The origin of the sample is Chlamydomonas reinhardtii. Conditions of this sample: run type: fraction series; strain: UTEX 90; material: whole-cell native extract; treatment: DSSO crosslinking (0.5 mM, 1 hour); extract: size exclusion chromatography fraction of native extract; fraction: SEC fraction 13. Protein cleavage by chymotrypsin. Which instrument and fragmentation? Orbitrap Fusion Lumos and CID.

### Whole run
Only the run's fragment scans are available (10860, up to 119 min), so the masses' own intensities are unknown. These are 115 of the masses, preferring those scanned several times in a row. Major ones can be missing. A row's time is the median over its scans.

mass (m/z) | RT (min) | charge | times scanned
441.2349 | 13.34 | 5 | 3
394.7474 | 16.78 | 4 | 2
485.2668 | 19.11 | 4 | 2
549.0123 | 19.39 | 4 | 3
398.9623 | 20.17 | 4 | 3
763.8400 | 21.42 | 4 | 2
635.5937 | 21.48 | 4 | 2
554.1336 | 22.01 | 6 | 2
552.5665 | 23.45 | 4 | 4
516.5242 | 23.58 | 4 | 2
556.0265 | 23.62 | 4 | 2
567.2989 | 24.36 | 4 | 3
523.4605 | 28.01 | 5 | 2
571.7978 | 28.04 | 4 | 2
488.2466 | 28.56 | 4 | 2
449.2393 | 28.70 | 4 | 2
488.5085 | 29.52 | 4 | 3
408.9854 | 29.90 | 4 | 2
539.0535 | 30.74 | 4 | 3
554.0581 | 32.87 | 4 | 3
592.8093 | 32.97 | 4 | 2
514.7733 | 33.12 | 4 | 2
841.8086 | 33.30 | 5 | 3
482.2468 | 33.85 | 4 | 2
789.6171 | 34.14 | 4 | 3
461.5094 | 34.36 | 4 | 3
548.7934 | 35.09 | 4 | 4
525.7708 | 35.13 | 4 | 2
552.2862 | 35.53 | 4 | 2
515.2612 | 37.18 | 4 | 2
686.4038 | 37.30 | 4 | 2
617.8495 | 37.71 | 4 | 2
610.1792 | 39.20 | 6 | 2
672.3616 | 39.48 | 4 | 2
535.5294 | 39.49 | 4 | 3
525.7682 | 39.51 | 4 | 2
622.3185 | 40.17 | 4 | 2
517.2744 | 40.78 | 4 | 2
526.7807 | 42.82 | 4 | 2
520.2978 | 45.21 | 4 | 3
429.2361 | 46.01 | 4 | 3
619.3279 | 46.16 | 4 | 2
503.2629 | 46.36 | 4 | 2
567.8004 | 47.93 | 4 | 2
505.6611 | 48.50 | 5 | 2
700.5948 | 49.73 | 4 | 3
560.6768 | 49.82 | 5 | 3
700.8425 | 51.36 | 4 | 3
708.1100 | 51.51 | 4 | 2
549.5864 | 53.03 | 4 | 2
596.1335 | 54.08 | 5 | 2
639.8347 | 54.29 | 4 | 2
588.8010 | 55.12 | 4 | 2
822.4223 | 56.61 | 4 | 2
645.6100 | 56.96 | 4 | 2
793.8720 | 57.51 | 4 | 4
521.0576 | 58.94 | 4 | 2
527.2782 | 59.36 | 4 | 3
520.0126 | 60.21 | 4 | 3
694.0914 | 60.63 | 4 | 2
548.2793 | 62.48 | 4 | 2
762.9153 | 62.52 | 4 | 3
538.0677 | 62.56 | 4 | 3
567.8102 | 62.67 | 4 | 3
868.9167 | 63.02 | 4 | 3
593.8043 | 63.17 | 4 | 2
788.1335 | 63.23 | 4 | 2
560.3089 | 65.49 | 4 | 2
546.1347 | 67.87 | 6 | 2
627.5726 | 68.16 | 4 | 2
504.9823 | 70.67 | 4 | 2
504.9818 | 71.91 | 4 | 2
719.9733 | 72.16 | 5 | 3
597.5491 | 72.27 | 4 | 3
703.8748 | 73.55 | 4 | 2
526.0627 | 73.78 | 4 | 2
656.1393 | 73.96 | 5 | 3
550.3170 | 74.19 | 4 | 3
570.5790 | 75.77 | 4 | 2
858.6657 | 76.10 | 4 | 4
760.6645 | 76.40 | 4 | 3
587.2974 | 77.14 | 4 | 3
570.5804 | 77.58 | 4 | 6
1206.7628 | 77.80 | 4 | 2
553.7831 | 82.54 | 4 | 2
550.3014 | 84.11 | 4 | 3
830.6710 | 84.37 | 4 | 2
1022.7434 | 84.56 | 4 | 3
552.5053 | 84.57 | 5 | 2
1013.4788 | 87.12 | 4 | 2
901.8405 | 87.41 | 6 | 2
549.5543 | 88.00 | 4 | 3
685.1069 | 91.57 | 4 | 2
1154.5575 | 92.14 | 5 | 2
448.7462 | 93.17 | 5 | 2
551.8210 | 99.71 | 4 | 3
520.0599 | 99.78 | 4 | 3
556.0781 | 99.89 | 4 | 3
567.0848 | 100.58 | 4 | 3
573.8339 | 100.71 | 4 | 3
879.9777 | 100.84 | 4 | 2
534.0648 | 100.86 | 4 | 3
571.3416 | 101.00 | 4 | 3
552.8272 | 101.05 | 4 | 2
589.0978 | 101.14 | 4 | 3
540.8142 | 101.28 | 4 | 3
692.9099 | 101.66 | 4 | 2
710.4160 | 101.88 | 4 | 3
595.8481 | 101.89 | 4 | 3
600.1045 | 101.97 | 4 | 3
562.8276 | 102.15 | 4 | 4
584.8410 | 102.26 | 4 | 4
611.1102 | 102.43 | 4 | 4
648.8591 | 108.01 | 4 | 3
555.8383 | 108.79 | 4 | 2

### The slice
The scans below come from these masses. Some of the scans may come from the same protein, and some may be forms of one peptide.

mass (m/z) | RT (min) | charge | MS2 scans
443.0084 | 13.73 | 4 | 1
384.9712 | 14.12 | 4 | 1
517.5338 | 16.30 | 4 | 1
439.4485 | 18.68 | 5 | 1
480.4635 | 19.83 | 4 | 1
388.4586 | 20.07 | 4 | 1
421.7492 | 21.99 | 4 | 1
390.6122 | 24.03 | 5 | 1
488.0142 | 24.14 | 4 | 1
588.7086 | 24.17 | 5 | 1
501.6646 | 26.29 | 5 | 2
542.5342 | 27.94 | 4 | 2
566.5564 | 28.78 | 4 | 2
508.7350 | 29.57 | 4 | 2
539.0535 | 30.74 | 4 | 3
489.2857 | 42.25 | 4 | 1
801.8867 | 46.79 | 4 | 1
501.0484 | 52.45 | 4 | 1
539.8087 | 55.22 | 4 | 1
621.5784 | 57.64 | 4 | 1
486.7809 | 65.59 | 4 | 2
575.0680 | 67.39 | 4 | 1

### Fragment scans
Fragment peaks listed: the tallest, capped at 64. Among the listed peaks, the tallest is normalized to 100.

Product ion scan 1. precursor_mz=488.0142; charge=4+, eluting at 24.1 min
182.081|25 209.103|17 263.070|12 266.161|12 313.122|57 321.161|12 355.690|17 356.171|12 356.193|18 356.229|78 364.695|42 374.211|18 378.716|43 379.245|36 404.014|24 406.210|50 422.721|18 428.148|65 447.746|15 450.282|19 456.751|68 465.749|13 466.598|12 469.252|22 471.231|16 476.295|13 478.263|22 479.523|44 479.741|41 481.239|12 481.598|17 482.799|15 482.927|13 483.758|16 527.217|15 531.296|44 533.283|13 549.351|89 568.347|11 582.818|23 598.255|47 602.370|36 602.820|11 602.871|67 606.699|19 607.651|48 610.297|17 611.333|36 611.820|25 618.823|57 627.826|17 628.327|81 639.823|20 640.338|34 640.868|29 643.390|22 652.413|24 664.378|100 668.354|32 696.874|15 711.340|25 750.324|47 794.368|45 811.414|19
Candidate sequences:
- KNDAKIDVSLHPHGVRY - confident, 99%
Interpreted peaks: 182.081 = y1; 364.695 = y6 2+; 533.283 = y9 2+; 582.818 = y10 2+; 640.338 = y11 2+; 696.874 = y12 2+; 531.296 = y14 3+; 607.651 = y16 3+; 611.333 = b11 2+; 602.820 = b11-NH3 2+; 483.758 = precursor-NH3 4+

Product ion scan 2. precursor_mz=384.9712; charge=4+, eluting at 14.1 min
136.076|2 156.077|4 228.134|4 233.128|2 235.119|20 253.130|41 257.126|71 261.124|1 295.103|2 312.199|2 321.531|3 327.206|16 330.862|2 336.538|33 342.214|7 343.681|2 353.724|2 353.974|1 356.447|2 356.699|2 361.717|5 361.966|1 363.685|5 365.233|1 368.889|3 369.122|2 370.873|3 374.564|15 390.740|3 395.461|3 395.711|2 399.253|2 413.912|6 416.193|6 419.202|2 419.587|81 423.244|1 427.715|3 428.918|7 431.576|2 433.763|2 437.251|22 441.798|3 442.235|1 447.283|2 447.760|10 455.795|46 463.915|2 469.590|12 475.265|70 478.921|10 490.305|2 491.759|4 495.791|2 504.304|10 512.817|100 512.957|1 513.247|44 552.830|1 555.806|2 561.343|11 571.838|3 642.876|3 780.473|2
Candidate sequences:
- INAKKAKGVNPYPH - confident, 99%
Interpreted peaks: 156.077 = y1; 253.130 = y2; 416.193 = y3; 513.247 = y4; 257.126 = y4 2+; 363.685 = y6 2+; 491.759 = y9 2+; 555.806 = y10 2+; 370.873 = y10 3+; 437.251 = y12 3+; 475.265 = y13 3+; 356.699 = y13 4+; 228.134 = b2; 455.795 = b9 2+; 512.817 = b10 2+; 342.214 = b10 3+; 561.343 = b11 2+; 374.564 = b11 3+; 642.876 = b12 2+; 428.918 = b12 3+; 235.119 = y2-H2O; 447.283 = b9-NH3 2+; 504.304 = b10-NH3 2+; 552.830 = b11-NH3 2+; 512.957 = precursor 3+; 233.128 = internal PY-CO; 261.124 = internal PY; 136.076 = immonium Y

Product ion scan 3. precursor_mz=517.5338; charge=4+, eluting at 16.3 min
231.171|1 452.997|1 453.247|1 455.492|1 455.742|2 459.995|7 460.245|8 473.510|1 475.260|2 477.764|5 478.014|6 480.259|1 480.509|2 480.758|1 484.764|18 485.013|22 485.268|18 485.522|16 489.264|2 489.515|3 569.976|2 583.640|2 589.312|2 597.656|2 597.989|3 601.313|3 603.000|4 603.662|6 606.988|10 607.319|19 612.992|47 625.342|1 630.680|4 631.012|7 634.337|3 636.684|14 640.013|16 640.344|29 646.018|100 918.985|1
Candidate sequences:
- EVRERAARQGRNPSTGAVL - fairly confident, 90%
Interpreted peaks: 231.171 = y2; 475.260 = b12 3+; 589.312 = b16 3+; 918.985 = b17 2+; 612.992 = b17 3+; 646.018 = b18 3+

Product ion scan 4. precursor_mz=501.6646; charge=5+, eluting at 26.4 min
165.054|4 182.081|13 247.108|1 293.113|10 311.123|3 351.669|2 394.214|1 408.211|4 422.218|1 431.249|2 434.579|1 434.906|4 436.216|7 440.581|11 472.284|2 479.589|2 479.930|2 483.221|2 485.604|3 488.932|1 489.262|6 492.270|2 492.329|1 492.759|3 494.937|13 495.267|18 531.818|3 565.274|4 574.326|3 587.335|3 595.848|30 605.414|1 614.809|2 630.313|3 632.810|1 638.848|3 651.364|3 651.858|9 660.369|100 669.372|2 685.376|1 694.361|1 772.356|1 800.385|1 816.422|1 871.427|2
Candidate sequences:
- NEC[Carbamidomethyl]KRGDIVGVEGFPGKSKKGEL - tentative, 60%
Interpreted peaks: 472.284 = y9 2+; 574.326 = y11 2+; 638.848 = y12 2+; 565.274 = b10 2+; 614.809 = b11 2+

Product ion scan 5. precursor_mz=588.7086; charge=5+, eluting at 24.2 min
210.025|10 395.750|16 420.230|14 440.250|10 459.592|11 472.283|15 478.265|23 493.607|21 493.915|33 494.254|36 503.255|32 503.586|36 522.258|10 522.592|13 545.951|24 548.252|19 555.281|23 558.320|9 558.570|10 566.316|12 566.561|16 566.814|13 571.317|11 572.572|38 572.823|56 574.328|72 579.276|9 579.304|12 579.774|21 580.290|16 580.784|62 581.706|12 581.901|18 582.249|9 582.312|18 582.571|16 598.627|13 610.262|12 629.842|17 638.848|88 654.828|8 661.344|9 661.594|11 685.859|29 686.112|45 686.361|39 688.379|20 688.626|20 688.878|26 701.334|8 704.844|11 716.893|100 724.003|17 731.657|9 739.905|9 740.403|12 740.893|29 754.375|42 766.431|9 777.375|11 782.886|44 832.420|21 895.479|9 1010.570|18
Candidate sequences:
- AQVHNEC[Carbamidomethyl]KRGDIVGVEGFPGKSKKGEL - tentative, 60%
Interpreted peaks: 472.283 = y9 2+; 574.328 = y11 2+; 638.848 = y12 2+; 688.379 = y13 2+; 716.893 = y14 2+; 478.265 = y14 3+; 766.431 = y15 2+; 704.844 = b12 2+; 754.375 = b13 2+; 503.255 = b13 3+; 782.886 = b14 2+; 522.258 = b14 3+; 832.420 = b15 2+; 555.281 = b15 3+; 629.842 = y12-H2O 2+; 503.586 = b13 3+ iso1; 522.592 = b14 3+ iso1; 688.878 = y13 2+ iso1

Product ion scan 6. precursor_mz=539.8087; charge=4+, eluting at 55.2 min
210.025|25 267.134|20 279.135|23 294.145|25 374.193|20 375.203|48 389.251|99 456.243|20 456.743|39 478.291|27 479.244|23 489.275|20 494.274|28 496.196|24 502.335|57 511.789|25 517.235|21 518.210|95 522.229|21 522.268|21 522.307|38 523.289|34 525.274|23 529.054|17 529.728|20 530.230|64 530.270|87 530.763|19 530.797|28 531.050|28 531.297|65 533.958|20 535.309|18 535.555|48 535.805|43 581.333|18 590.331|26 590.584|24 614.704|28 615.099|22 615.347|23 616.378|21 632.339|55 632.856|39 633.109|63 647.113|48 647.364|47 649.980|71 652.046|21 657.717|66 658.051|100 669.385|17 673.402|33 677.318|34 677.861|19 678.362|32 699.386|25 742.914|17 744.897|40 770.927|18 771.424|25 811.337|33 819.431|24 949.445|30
Candidate sequences:
- ANEINKDRLKSITGNLTRL - fairly confident, 90%
Interpreted peaks: 389.251 = y3; 502.335 = y4; 616.378 = y5; 673.402 = y6; 614.704 = y16 3+; 657.717 = y17 3+; 770.927 = b14 2+; 819.431 = b15-NH3 2+; 535.309 = precursor-H2O 4+; 535.555 = precursor-NH3 4+; 535.805 = precursor-NH3 4+ iso1; 658.051 = y17 3+ iso1; 771.424 = b14 2+ iso1

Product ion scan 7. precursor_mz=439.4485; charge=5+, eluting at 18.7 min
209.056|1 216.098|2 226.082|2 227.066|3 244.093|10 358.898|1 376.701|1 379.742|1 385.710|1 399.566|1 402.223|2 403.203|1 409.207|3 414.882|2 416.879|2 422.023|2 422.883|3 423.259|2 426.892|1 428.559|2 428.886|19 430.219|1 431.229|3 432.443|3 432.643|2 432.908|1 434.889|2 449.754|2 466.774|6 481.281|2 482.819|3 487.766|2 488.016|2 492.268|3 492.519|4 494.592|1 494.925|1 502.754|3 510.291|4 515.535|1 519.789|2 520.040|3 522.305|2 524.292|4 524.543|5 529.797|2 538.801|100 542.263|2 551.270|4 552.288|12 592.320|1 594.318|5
Candidate sequences:
- VKGKVVQPKQPDHTESRLF - fairly confident, 90%
Interpreted peaks: 522.305 = y4; 376.701 = y6 2+; 551.270 = y9 2+; 594.318 = y15 3+; 482.819 = b9 2+; 481.281 = b13 3+; 542.263 = y9-H2O 2+

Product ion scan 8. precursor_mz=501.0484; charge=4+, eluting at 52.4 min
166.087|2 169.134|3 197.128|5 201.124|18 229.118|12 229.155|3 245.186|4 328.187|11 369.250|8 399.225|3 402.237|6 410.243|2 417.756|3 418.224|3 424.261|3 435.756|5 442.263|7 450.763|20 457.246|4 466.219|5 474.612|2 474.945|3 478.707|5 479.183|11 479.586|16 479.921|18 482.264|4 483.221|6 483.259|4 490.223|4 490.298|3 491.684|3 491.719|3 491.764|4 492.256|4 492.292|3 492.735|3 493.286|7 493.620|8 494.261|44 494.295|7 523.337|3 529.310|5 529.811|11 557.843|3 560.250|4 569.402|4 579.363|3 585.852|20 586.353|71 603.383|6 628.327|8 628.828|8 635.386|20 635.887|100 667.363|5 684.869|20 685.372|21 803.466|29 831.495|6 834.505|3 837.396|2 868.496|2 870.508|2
Candidate sequences: unidentified

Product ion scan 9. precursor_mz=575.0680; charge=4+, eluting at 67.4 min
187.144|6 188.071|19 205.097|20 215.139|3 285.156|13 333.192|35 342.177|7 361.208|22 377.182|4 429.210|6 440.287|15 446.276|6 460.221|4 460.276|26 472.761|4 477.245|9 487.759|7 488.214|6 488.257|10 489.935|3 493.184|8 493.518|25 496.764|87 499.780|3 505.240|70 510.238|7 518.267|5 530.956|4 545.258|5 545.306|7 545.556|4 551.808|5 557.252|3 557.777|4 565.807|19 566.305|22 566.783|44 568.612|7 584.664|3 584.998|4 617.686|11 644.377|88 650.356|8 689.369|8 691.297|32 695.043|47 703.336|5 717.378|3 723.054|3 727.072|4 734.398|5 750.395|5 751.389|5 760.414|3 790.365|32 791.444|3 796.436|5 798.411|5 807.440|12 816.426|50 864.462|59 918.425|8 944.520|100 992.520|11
Candidate sequences:
- TIVKNLEEANQRAIEAEQKL - tentative, 40%
Interpreted peaks: 717.378 = y6; 650.356 = y11 2+; 750.395 = y13 2+; 992.520 = y17 2+; 496.764 = y17 4+; 695.043 = y18 3+; 215.139 = b2; 499.780 = b9 2+; 734.398 = b13 2+; 489.935 = b13 3+; 187.144 = a2

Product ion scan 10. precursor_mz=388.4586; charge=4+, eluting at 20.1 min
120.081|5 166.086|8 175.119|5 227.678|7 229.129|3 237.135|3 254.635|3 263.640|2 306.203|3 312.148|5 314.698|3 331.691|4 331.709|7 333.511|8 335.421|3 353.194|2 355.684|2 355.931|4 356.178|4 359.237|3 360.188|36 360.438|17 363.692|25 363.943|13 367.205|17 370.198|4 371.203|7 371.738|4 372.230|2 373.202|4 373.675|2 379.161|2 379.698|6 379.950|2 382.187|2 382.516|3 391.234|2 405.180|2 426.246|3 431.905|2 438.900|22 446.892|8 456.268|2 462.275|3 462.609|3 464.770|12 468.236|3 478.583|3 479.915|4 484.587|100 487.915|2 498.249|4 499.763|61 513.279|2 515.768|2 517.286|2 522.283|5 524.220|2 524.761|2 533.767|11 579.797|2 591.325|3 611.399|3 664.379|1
Candidate sequences:
- VHRDDADRAIRNL - confident, 99%
Interpreted peaks: 371.738 = y6 2+; 464.770 = y8 2+; 522.283 = y9 2+; 579.797 = y10 2+; 438.900 = y11 3+; 484.587 = y12 3+; 363.692 = y12 4+; 237.135 = b2; 254.635 = b4 2+; 312.148 = b5 2+; 405.180 = b7 2+; 513.279 = y9-H2O 2+; 524.220 = internal HRDD; 363.943 = y12 4+ iso1

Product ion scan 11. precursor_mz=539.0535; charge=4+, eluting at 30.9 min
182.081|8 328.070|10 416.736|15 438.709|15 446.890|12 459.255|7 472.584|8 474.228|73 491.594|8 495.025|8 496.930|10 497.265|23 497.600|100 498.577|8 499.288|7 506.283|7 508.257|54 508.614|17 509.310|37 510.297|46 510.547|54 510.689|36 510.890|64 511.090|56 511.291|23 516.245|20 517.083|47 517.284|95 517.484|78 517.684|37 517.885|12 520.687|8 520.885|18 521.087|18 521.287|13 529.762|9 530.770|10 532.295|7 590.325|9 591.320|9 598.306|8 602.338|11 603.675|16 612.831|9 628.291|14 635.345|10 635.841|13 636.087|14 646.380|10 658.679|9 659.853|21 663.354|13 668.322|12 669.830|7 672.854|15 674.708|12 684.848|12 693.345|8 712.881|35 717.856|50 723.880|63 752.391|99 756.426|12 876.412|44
Candidate sequences:
- DTKGPEIRTGTLKDGKPVQL - tentative, 60%
Interpreted peaks: 756.426 = y7; 509.310 = y14 3+; 603.675 = y17 3+; 646.380 = y18 3+; 510.297 = y19 4+; 628.291 = b6; 635.345 = b12 2+; 674.708 = b19 3+; 510.547 = y19 4+ iso1; 635.841 = b12 2+ iso1

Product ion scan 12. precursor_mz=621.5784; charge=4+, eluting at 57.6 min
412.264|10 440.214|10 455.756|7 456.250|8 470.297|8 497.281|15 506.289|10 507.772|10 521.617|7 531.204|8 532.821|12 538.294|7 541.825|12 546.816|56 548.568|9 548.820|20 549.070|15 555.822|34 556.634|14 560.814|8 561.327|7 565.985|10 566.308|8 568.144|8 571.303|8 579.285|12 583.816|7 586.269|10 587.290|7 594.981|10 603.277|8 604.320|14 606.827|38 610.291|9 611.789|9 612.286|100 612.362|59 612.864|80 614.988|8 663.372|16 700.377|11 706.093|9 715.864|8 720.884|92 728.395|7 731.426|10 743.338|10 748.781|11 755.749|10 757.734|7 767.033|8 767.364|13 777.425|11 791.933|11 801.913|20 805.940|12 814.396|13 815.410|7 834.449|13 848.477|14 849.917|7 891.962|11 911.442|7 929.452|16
Candidate sequences:
- GC[Carbamidomethyl]LKGALDGGLDIPHNEKRLVGY as its M+1 isotope - fairly confident, 90%
Interpreted peaks: 606.827 = y10 2+; 663.372 = y11 2+; 720.884 = y12 2+; 777.425 = y13 2+; 805.940 = y14 2+; 834.449 = y15 2+; 556.634 = y15 3+; 891.962 = y16 2+; 594.981 = y16 3+; 755.749 = y21 3+; 587.290 = b6; 700.377 = b7; 815.410 = b8; 929.452 = b10; 579.285 = b12 2+; 911.442 = b10-H2O

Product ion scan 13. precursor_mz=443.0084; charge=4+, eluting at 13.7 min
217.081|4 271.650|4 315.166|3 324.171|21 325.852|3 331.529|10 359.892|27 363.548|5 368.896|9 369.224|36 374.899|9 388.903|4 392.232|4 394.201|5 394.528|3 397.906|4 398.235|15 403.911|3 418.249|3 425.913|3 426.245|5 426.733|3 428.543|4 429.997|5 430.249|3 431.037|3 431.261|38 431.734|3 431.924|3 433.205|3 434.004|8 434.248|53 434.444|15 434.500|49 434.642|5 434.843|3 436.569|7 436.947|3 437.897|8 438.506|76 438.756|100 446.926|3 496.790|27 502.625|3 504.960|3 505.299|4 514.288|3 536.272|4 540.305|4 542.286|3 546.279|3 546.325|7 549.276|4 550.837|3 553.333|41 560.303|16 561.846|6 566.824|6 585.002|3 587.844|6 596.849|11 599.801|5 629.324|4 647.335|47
Candidate sequences:
- QKIRRQQAISEGKVQ - fairly confident, 90%
Interpreted peaks: 431.261 = y4; 560.303 = y5; 647.335 = y6; 324.171 = y6 2+; 504.960 = y13 3+; 505.299 = b8 2+; 561.846 = b9 2+; 374.899 = b9 3+; 403.911 = b10 3+; 446.926 = b11 3+; 271.650 = y5-H2O 2+; 629.324 = y6-H2O; 315.166 = y6-H2O 2+; 496.790 = b8-NH3 2+; 553.333 = b9-NH3 2+; 596.849 = b10-NH3 2+; 438.506 = precursor-H2O 4+; 438.756 = precursor-NH3 4+; 217.081 = internal SE

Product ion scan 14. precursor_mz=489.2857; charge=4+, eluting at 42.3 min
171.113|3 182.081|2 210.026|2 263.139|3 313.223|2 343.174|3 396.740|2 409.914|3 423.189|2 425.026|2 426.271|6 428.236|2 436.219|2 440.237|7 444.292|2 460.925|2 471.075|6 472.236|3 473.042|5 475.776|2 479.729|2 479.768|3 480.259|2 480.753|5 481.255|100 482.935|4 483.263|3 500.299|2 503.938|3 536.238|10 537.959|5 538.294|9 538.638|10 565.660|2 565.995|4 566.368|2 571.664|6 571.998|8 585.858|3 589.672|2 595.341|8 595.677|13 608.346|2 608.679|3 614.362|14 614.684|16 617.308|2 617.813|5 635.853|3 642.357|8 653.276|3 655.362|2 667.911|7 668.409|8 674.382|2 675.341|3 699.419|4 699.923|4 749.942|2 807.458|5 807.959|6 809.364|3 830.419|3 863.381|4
Candidate sequences:
- LGAVDTGLGGIAIAGRRGTAK - fairly confident, 90%
Interpreted peaks: 585.858 = y12 2+; 614.362 = y13 2+; 409.914 = y13 3+; 699.419 = y15 2+; 749.942 = y16 2+; 500.299 = y16 3+; 807.458 = y17 2+; 538.638 = y17 3+; 571.664 = y18 3+; 595.341 = y19 3+; 171.113 = b2; 571.998 = y18 3+ iso1; 595.677 = y19 3+ iso1; 699.923 = y15 2+ iso1; 807.959 = y17 2+ iso1

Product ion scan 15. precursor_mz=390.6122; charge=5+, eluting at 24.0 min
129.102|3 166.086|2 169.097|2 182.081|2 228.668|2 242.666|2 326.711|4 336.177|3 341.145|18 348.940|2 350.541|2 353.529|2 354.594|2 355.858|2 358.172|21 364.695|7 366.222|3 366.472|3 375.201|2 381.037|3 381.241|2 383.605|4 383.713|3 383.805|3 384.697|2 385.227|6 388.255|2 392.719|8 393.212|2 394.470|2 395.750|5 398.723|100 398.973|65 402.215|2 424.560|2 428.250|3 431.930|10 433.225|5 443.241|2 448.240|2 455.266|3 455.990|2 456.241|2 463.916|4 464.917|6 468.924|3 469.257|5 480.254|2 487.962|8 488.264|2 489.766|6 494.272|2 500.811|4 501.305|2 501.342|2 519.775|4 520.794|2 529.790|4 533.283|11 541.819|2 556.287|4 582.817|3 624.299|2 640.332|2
Same neutral mass as scan 1, at another charge and at about the same time. Shared peaks include that scan's y1, y6 2+, y9 2+, y10 2+ and y11 2+.
Candidate sequences:
- KNDAKIDVSLHPHGVRY - confident, 99%
Interpreted peaks: 182.081 = y1; 494.272 = y4; 364.695 = y6 2+; 433.225 = y7 2+; 489.766 = y8 2+; 533.283 = y9 2+; 355.858 = y9 3+; 582.817 = y10 2+; 640.332 = y11 2+; 464.917 = y12 3+; 358.172 = b3; 393.212 = b7 2+; 341.145 = b3-NH3; 384.697 = b7-NH3 2+; 428.250 = internal DAKI

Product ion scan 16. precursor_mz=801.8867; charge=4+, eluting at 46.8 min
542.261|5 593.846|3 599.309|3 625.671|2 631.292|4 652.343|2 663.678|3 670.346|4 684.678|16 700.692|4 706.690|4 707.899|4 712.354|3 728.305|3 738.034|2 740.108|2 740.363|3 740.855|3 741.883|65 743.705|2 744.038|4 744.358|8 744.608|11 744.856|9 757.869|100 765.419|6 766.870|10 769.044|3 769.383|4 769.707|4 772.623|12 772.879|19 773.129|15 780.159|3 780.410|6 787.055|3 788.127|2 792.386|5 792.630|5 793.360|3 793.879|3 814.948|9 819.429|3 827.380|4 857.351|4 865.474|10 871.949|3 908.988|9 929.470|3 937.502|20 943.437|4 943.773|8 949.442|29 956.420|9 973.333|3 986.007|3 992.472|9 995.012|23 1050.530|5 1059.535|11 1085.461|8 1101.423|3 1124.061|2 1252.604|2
Candidate sequences:
- DIKPEEDEEEDGSTVDLDAQRRGKC[Carbamidomethyl]VVL as its M+2 isotope - fairly confident, 90%
Interpreted peaks: 593.846 = y10 2+; 707.899 = y12 2+; 765.419 = y13 2+; 814.948 = y14 2+; 865.474 = y15 2+; 908.988 = y16 2+; 937.502 = y17 2+; 995.012 = y18 2+; 663.678 = y18 3+; 1059.535 = y19 2+; 706.690 = y19 3+; 1124.061 = y20 2+; 949.442 = y25 3+; 744.358 = y26 4+; 772.623 = y27 4+; 712.354 = b6; 827.380 = b7; 956.420 = b8; 1085.461 = b9; 986.007 = y18-H2O 2+; 1050.530 = y19-H2O 2+; 744.608 = y26 4+ iso1; 744.856 = y26 4+ iso2; 772.879 = y27 4+ iso1; 773.129 = y27 4+ iso2

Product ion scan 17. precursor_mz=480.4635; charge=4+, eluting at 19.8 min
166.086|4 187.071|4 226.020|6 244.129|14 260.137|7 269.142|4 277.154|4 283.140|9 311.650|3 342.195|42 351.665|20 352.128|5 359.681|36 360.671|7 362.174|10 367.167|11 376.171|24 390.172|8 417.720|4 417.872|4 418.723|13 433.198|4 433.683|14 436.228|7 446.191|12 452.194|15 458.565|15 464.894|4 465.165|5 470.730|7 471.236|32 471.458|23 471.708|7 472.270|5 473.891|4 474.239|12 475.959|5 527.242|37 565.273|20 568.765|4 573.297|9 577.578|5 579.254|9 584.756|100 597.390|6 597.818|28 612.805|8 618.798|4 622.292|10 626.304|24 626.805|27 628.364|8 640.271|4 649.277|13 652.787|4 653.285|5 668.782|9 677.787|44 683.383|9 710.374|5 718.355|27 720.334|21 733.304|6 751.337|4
Candidate sequences:
- AVHGAEGEDGC[Carbamidomethyl]KDAREAF - fairly confident, 90%
Interpreted peaks: 166.086 = y1; 527.242 = y9 2+; 584.756 = y10 2+; 390.172 = y10 3+; 649.277 = y11 2+; 677.787 = y12 2+; 452.194 = y12 3+; 436.228 = b5; 565.273 = b6; 283.140 = b6 2+; 622.292 = b7; 311.650 = b7 2+; 751.337 = b8; 376.171 = b8 2+; 433.683 = b9 2+; 640.271 = y11-H2O 2+; 668.782 = y12-H2O 2+; 733.304 = y13-H2O 2+; 367.167 = b8-H2O 2+; 475.959 = precursor-H2O 4+; 187.071 = internal EG; 244.129 = internal KD

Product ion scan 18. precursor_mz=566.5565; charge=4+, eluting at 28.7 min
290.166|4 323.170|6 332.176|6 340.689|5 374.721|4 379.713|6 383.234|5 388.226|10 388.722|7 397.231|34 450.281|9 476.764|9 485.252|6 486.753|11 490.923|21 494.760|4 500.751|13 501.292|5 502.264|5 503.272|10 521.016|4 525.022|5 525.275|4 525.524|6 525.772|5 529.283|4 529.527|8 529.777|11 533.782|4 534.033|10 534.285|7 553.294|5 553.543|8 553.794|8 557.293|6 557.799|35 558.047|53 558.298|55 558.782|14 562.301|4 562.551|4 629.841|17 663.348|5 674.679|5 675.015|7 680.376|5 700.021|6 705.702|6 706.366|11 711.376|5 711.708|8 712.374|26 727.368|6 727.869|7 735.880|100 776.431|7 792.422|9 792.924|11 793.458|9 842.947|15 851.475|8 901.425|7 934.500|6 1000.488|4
Candidate sequences:
- KLAHETLPDQEEKRVQTQL - confident, 99%
Interpreted peaks: 501.292 = y8 2+; 629.841 = y10 2+; 735.880 = y12 2+; 490.923 = y12 3+; 792.422 = y13 2+; 842.947 = y14 2+; 562.301 = y14 3+; 674.679 = y17 3+; 712.374 = y18 3+; 450.281 = b4; 290.166 = b5 2+; 680.376 = b6; 340.689 = b6 2+; 793.458 = b7; 397.231 = b7 2+; 503.272 = b9 2+; 711.376 = b18 3+; 557.293 = y9-NH3 2+; 727.368 = y12-NH3 2+; 663.348 = b6-NH3; 332.176 = b6-NH3 2+; 776.431 = b7-NH3; 388.226 = b7-H2O 2+; 388.722 = b7-NH3 2+; 494.760 = b9-NH3 2+; 558.298 = b10-H2O 2+; 558.782 = b10-NH3 2+; 675.015 = y17 3+ iso1; 711.708 = b18 3+ iso1; 727.869 = y12-NH3 2+ iso1; 792.924 = y13 2+ iso1

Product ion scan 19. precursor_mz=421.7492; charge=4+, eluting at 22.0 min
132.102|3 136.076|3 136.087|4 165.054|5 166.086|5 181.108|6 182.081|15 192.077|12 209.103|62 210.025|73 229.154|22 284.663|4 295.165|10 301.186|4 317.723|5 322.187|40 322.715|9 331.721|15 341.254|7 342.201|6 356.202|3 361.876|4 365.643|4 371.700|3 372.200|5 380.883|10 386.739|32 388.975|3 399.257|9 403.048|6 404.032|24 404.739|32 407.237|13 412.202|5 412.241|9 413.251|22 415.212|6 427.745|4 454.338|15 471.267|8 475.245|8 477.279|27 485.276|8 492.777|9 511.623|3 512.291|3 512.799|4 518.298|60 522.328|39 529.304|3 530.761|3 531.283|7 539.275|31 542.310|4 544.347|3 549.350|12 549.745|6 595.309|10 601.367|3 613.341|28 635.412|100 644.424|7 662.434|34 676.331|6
Candidate sequences:
- KSAGGKQVVEVGGQKVL - fairly confident, 85%
Interpreted peaks: 132.102 = y1; 544.347 = y5; 601.367 = y6; 301.186 = y6 2+; 529.304 = b6; 492.777 = b10 2+; 542.310 = b11 2+; 361.876 = b11 3+; 380.883 = b12 3+; 485.276 = b15 3+; 518.298 = b16 3+; 341.254 = y3-H2O

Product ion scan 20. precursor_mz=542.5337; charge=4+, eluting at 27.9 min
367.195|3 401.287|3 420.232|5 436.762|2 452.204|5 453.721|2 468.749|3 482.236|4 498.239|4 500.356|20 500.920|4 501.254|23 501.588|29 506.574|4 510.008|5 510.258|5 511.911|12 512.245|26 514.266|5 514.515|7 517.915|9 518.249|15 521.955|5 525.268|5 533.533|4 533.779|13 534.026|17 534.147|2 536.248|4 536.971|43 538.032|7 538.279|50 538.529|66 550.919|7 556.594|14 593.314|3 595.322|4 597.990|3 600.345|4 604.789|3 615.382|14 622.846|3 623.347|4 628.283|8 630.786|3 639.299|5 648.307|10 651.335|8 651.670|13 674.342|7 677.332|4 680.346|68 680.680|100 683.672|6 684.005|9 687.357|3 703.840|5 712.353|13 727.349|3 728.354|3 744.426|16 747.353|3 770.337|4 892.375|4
Candidate sequences:
- KSC[Carbamidomethyl]VERYPSTSKEDVRLL - confident, 99%
Interpreted peaks: 401.287 = y3; 500.356 = y4; 615.382 = y5; 744.426 = y6; 436.762 = y7 2+; 622.846 = y11 2+; 521.955 = y13 3+; 597.990 = y15 3+; 651.335 = y16 3+; 680.346 = y17 3+; 604.789 = b10 2+; 648.307 = b11 2+; 712.353 = b12 2+; 518.249 = b13 3+; 556.594 = b14 3+; 639.299 = b11-H2O 2+; 703.840 = b12-NH3 2+; 538.032 = precursor-H2O 4+; 538.279 = precursor-NH3 4+; 538.529 = precursor-NH3 4+ iso1; 623.347 = y11 2+ iso1; 651.670 = y16 3+ iso1; 680.680 = y17 3+ iso1

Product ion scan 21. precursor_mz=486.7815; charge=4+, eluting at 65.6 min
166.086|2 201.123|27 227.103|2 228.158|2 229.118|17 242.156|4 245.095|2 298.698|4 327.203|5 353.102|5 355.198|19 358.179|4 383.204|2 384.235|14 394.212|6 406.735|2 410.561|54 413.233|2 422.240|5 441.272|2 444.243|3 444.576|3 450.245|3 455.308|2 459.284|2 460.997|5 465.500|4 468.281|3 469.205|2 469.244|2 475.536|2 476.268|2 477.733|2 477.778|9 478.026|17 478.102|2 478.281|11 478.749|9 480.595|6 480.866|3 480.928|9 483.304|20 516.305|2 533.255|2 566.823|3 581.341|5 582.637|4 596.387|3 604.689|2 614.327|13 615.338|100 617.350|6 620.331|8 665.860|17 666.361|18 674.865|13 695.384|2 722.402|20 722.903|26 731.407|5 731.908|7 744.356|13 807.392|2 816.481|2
Candidate sequences:
- RNLVIDTTKLPNGRSIF - fairly confident, 90%
Interpreted peaks: 166.086 = y1; 516.305 = y9 2+; 566.823 = y10 2+; 617.350 = y11 2+; 674.865 = y12 2+; 450.245 = y12 3+; 731.407 = y13 2+; 384.235 = b3; 483.304 = b4; 242.156 = b4 2+; 596.387 = b5; 298.698 = b5 2+; 406.735 = b7 2+; 665.860 = y12-H2O 2+; 722.402 = y13-H2O 2+; 455.308 = a4; 327.203 = internal NLV; 441.272 = internal LVID; 666.361 = y12-H2O 2+ iso1; 722.903 = y13-H2O 2+ iso1; 731.908 = y13 2+ iso1

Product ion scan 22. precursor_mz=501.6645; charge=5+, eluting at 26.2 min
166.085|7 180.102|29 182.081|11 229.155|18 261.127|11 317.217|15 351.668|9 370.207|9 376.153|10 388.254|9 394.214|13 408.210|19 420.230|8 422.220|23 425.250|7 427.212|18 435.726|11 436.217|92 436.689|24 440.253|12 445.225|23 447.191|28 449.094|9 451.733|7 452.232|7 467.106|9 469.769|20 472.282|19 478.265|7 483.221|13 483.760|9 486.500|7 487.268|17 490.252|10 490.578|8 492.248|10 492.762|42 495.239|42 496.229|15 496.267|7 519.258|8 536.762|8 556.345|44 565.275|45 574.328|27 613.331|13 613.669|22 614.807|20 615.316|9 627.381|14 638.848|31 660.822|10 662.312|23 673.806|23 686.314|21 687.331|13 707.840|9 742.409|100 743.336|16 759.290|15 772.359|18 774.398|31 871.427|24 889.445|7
Candidate sequences:
- NEC[Carbamidomethyl]KRGDIVGVEGFPGKSKKGEL - fairly confident, 90%
Interpreted peaks: 472.282 = y9 2+; 574.328 = y11 2+; 638.848 = y12 2+; 478.265 = y14 3+; 536.762 = b9 2+; 565.275 = b10 2+; 614.807 = b11 2+; 707.840 = b13 2+; 556.345 = y5-H2O

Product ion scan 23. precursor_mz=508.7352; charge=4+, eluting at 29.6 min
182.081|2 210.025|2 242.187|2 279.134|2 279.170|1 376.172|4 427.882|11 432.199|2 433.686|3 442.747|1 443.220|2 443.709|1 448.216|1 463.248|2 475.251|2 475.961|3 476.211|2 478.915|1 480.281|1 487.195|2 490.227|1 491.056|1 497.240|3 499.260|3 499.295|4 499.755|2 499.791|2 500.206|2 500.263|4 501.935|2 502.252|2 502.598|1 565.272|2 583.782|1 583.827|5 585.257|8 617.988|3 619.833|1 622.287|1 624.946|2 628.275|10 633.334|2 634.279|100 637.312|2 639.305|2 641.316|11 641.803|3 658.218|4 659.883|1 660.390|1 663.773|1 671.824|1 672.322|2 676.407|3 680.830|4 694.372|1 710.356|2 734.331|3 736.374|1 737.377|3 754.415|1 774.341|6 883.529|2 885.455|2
Relative to scan 17, the neutral mass is about 113.09 Da heavier. The peaks in common include scan 17's b6, b8 2+ and b9 2+. Moved by the same mass, divided by the ion's charge: scan 17's y1 to 279.170 (y2 here), y9 2+ to 583.782 (y10 2+ here), y12 2+ to 734.331 (y13 2+ here).
Candidate sequences:
- AVHGAEGEDGC[Carbamidomethyl]KDAREAFL - fairly confident, 90%
Interpreted peaks: 279.170 = y2; 583.782 = y10 2+; 734.331 = y13 2+; 565.272 = b6; 376.172 = b8 2+; 433.686 = b9 2+; 663.773 = b13 2+; 585.257 = b17 3+; 634.279 = b18 3+

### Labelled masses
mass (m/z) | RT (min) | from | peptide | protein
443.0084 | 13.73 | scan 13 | QKIRRQQAISEGKVQ | Mg-protoporphyrin IX chelatase (A8I531)
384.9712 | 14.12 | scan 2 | INAKKAKGVNPYPH | Lysine--tRNA ligase (A8J7C8)
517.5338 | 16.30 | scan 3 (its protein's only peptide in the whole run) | EVRERAARQGRNPSTGAVL | Uncharacterized protein (A0A2K3DPX1) (rests on one peptide)
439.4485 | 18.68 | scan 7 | VKGKVVQPKQPDHTESRLF | Uncharacterized protein (A0A2K3D8I4)
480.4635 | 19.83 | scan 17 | AVHGAEGEDGC[Carbamidomethyl]KDAREAF | protein disulfide-isomerase (A0A2K3DJK2)
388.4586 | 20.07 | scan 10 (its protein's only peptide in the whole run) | VHRDDADRAIRNL | Eukaryotic translation initiation factor 3 subunit G (A0A2K3DN75) (rests on one peptide)
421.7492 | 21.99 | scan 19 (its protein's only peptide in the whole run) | KSAGGKQVVEVGGQKVL | Uncharacterized protein (A8I9I9) (rests on one peptide)
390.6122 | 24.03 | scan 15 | KNDAKIDVSLHPHGVRY | FOX1
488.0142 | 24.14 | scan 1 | KNDAKIDVSLHPHGVRY | FOX1
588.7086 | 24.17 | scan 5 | AQVHNEC[Carbamidomethyl]KRGDIVGVEGFPGKSKKGEL (uncertain) | Lysine--tRNA ligase (A8J7C8), if the peptide is right
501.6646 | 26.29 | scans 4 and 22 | NEC[Carbamidomethyl]KRGDIVGVEGFPGKSKKGEL | Lysine--tRNA ligase (A8J7C8)
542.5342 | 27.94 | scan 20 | KSC[Carbamidomethyl]VERYPSTSKEDVRLL | SET domain-containing protein (A0A2K3DEE8)
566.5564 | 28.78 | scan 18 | KLAHETLPDQEEKRVQTQL | Uncharacterized protein (A0A2K3D8I4)
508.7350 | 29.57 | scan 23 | AVHGAEGEDGC[Carbamidomethyl]KDAREAFL | protein disulfide-isomerase (A0A2K3DJK2)
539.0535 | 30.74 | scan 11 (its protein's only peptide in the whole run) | DTKGPEIRTGTLKDGKPVQL (uncertain) | Pyruvate kinase (A8IVR6), if the peptide is right (rests on one peptide)
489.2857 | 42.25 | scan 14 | LGAVDTGLGGIAIAGRRGTAK | Mg-protoporphyrin IX chelatase (A8I531)
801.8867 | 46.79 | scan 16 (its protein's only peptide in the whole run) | DIKPEEDEEEDGSTVDLDAQRRGKC[Carbamidomethyl]VVL as its M+2 isotope | AAA+ ATPase domain-containing protein (A8IIP7) (rests on one peptide)
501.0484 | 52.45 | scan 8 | no label | -
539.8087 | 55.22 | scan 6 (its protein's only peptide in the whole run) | ANEINKDRLKSITGNLTRL | SAM-dependent MTase RsmB/NOP-type domain-containing protein (A0A2K3DNJ8) (rests on one peptide)
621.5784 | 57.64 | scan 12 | GC[Carbamidomethyl]LKGALDGGLDIPHNEKRLVGY as its M+1 isotope | -
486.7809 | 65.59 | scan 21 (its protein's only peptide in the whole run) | RNLVIDTTKLPNGRSIF | Uncharacterized protein (A0A2K3D5W8) (rests on one peptide)
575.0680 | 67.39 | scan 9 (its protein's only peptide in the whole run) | TIVKNLEEANQRAIEAEQKL (only a guess) | atpF, if the peptide is right (rests on one peptide)

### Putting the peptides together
- Scans 2 and 22: 2 peptides of Lysine--tRNA ligase (CHLRE_03g160500v5, A8J7C8). These scans cover residues 91-104 and 182-204 of its 591 residues. Scans 4 and 5 may belong here too.
- Scans 7 and 18: 2 peptides of Uncharacterized protein (CHLRE_11g478800v5, A0A2K3D8I4). These scans cover residues 38-56 and 159-177 of its 678 residues.
- Scans 13 and 14: 2 peptides of Mg-protoporphyrin IX chelatase (CHLRE_05g242000v5, A8I531). These scans cover residues 103-123 and 527-541 of its 767 residues.
- Scans 17 and 23: 2 peptides of protein disulfide-isomerase (CHLRE_07g326600v5, A0A2K3DJK2). These scans cover residues 266-284 of its 767 residues.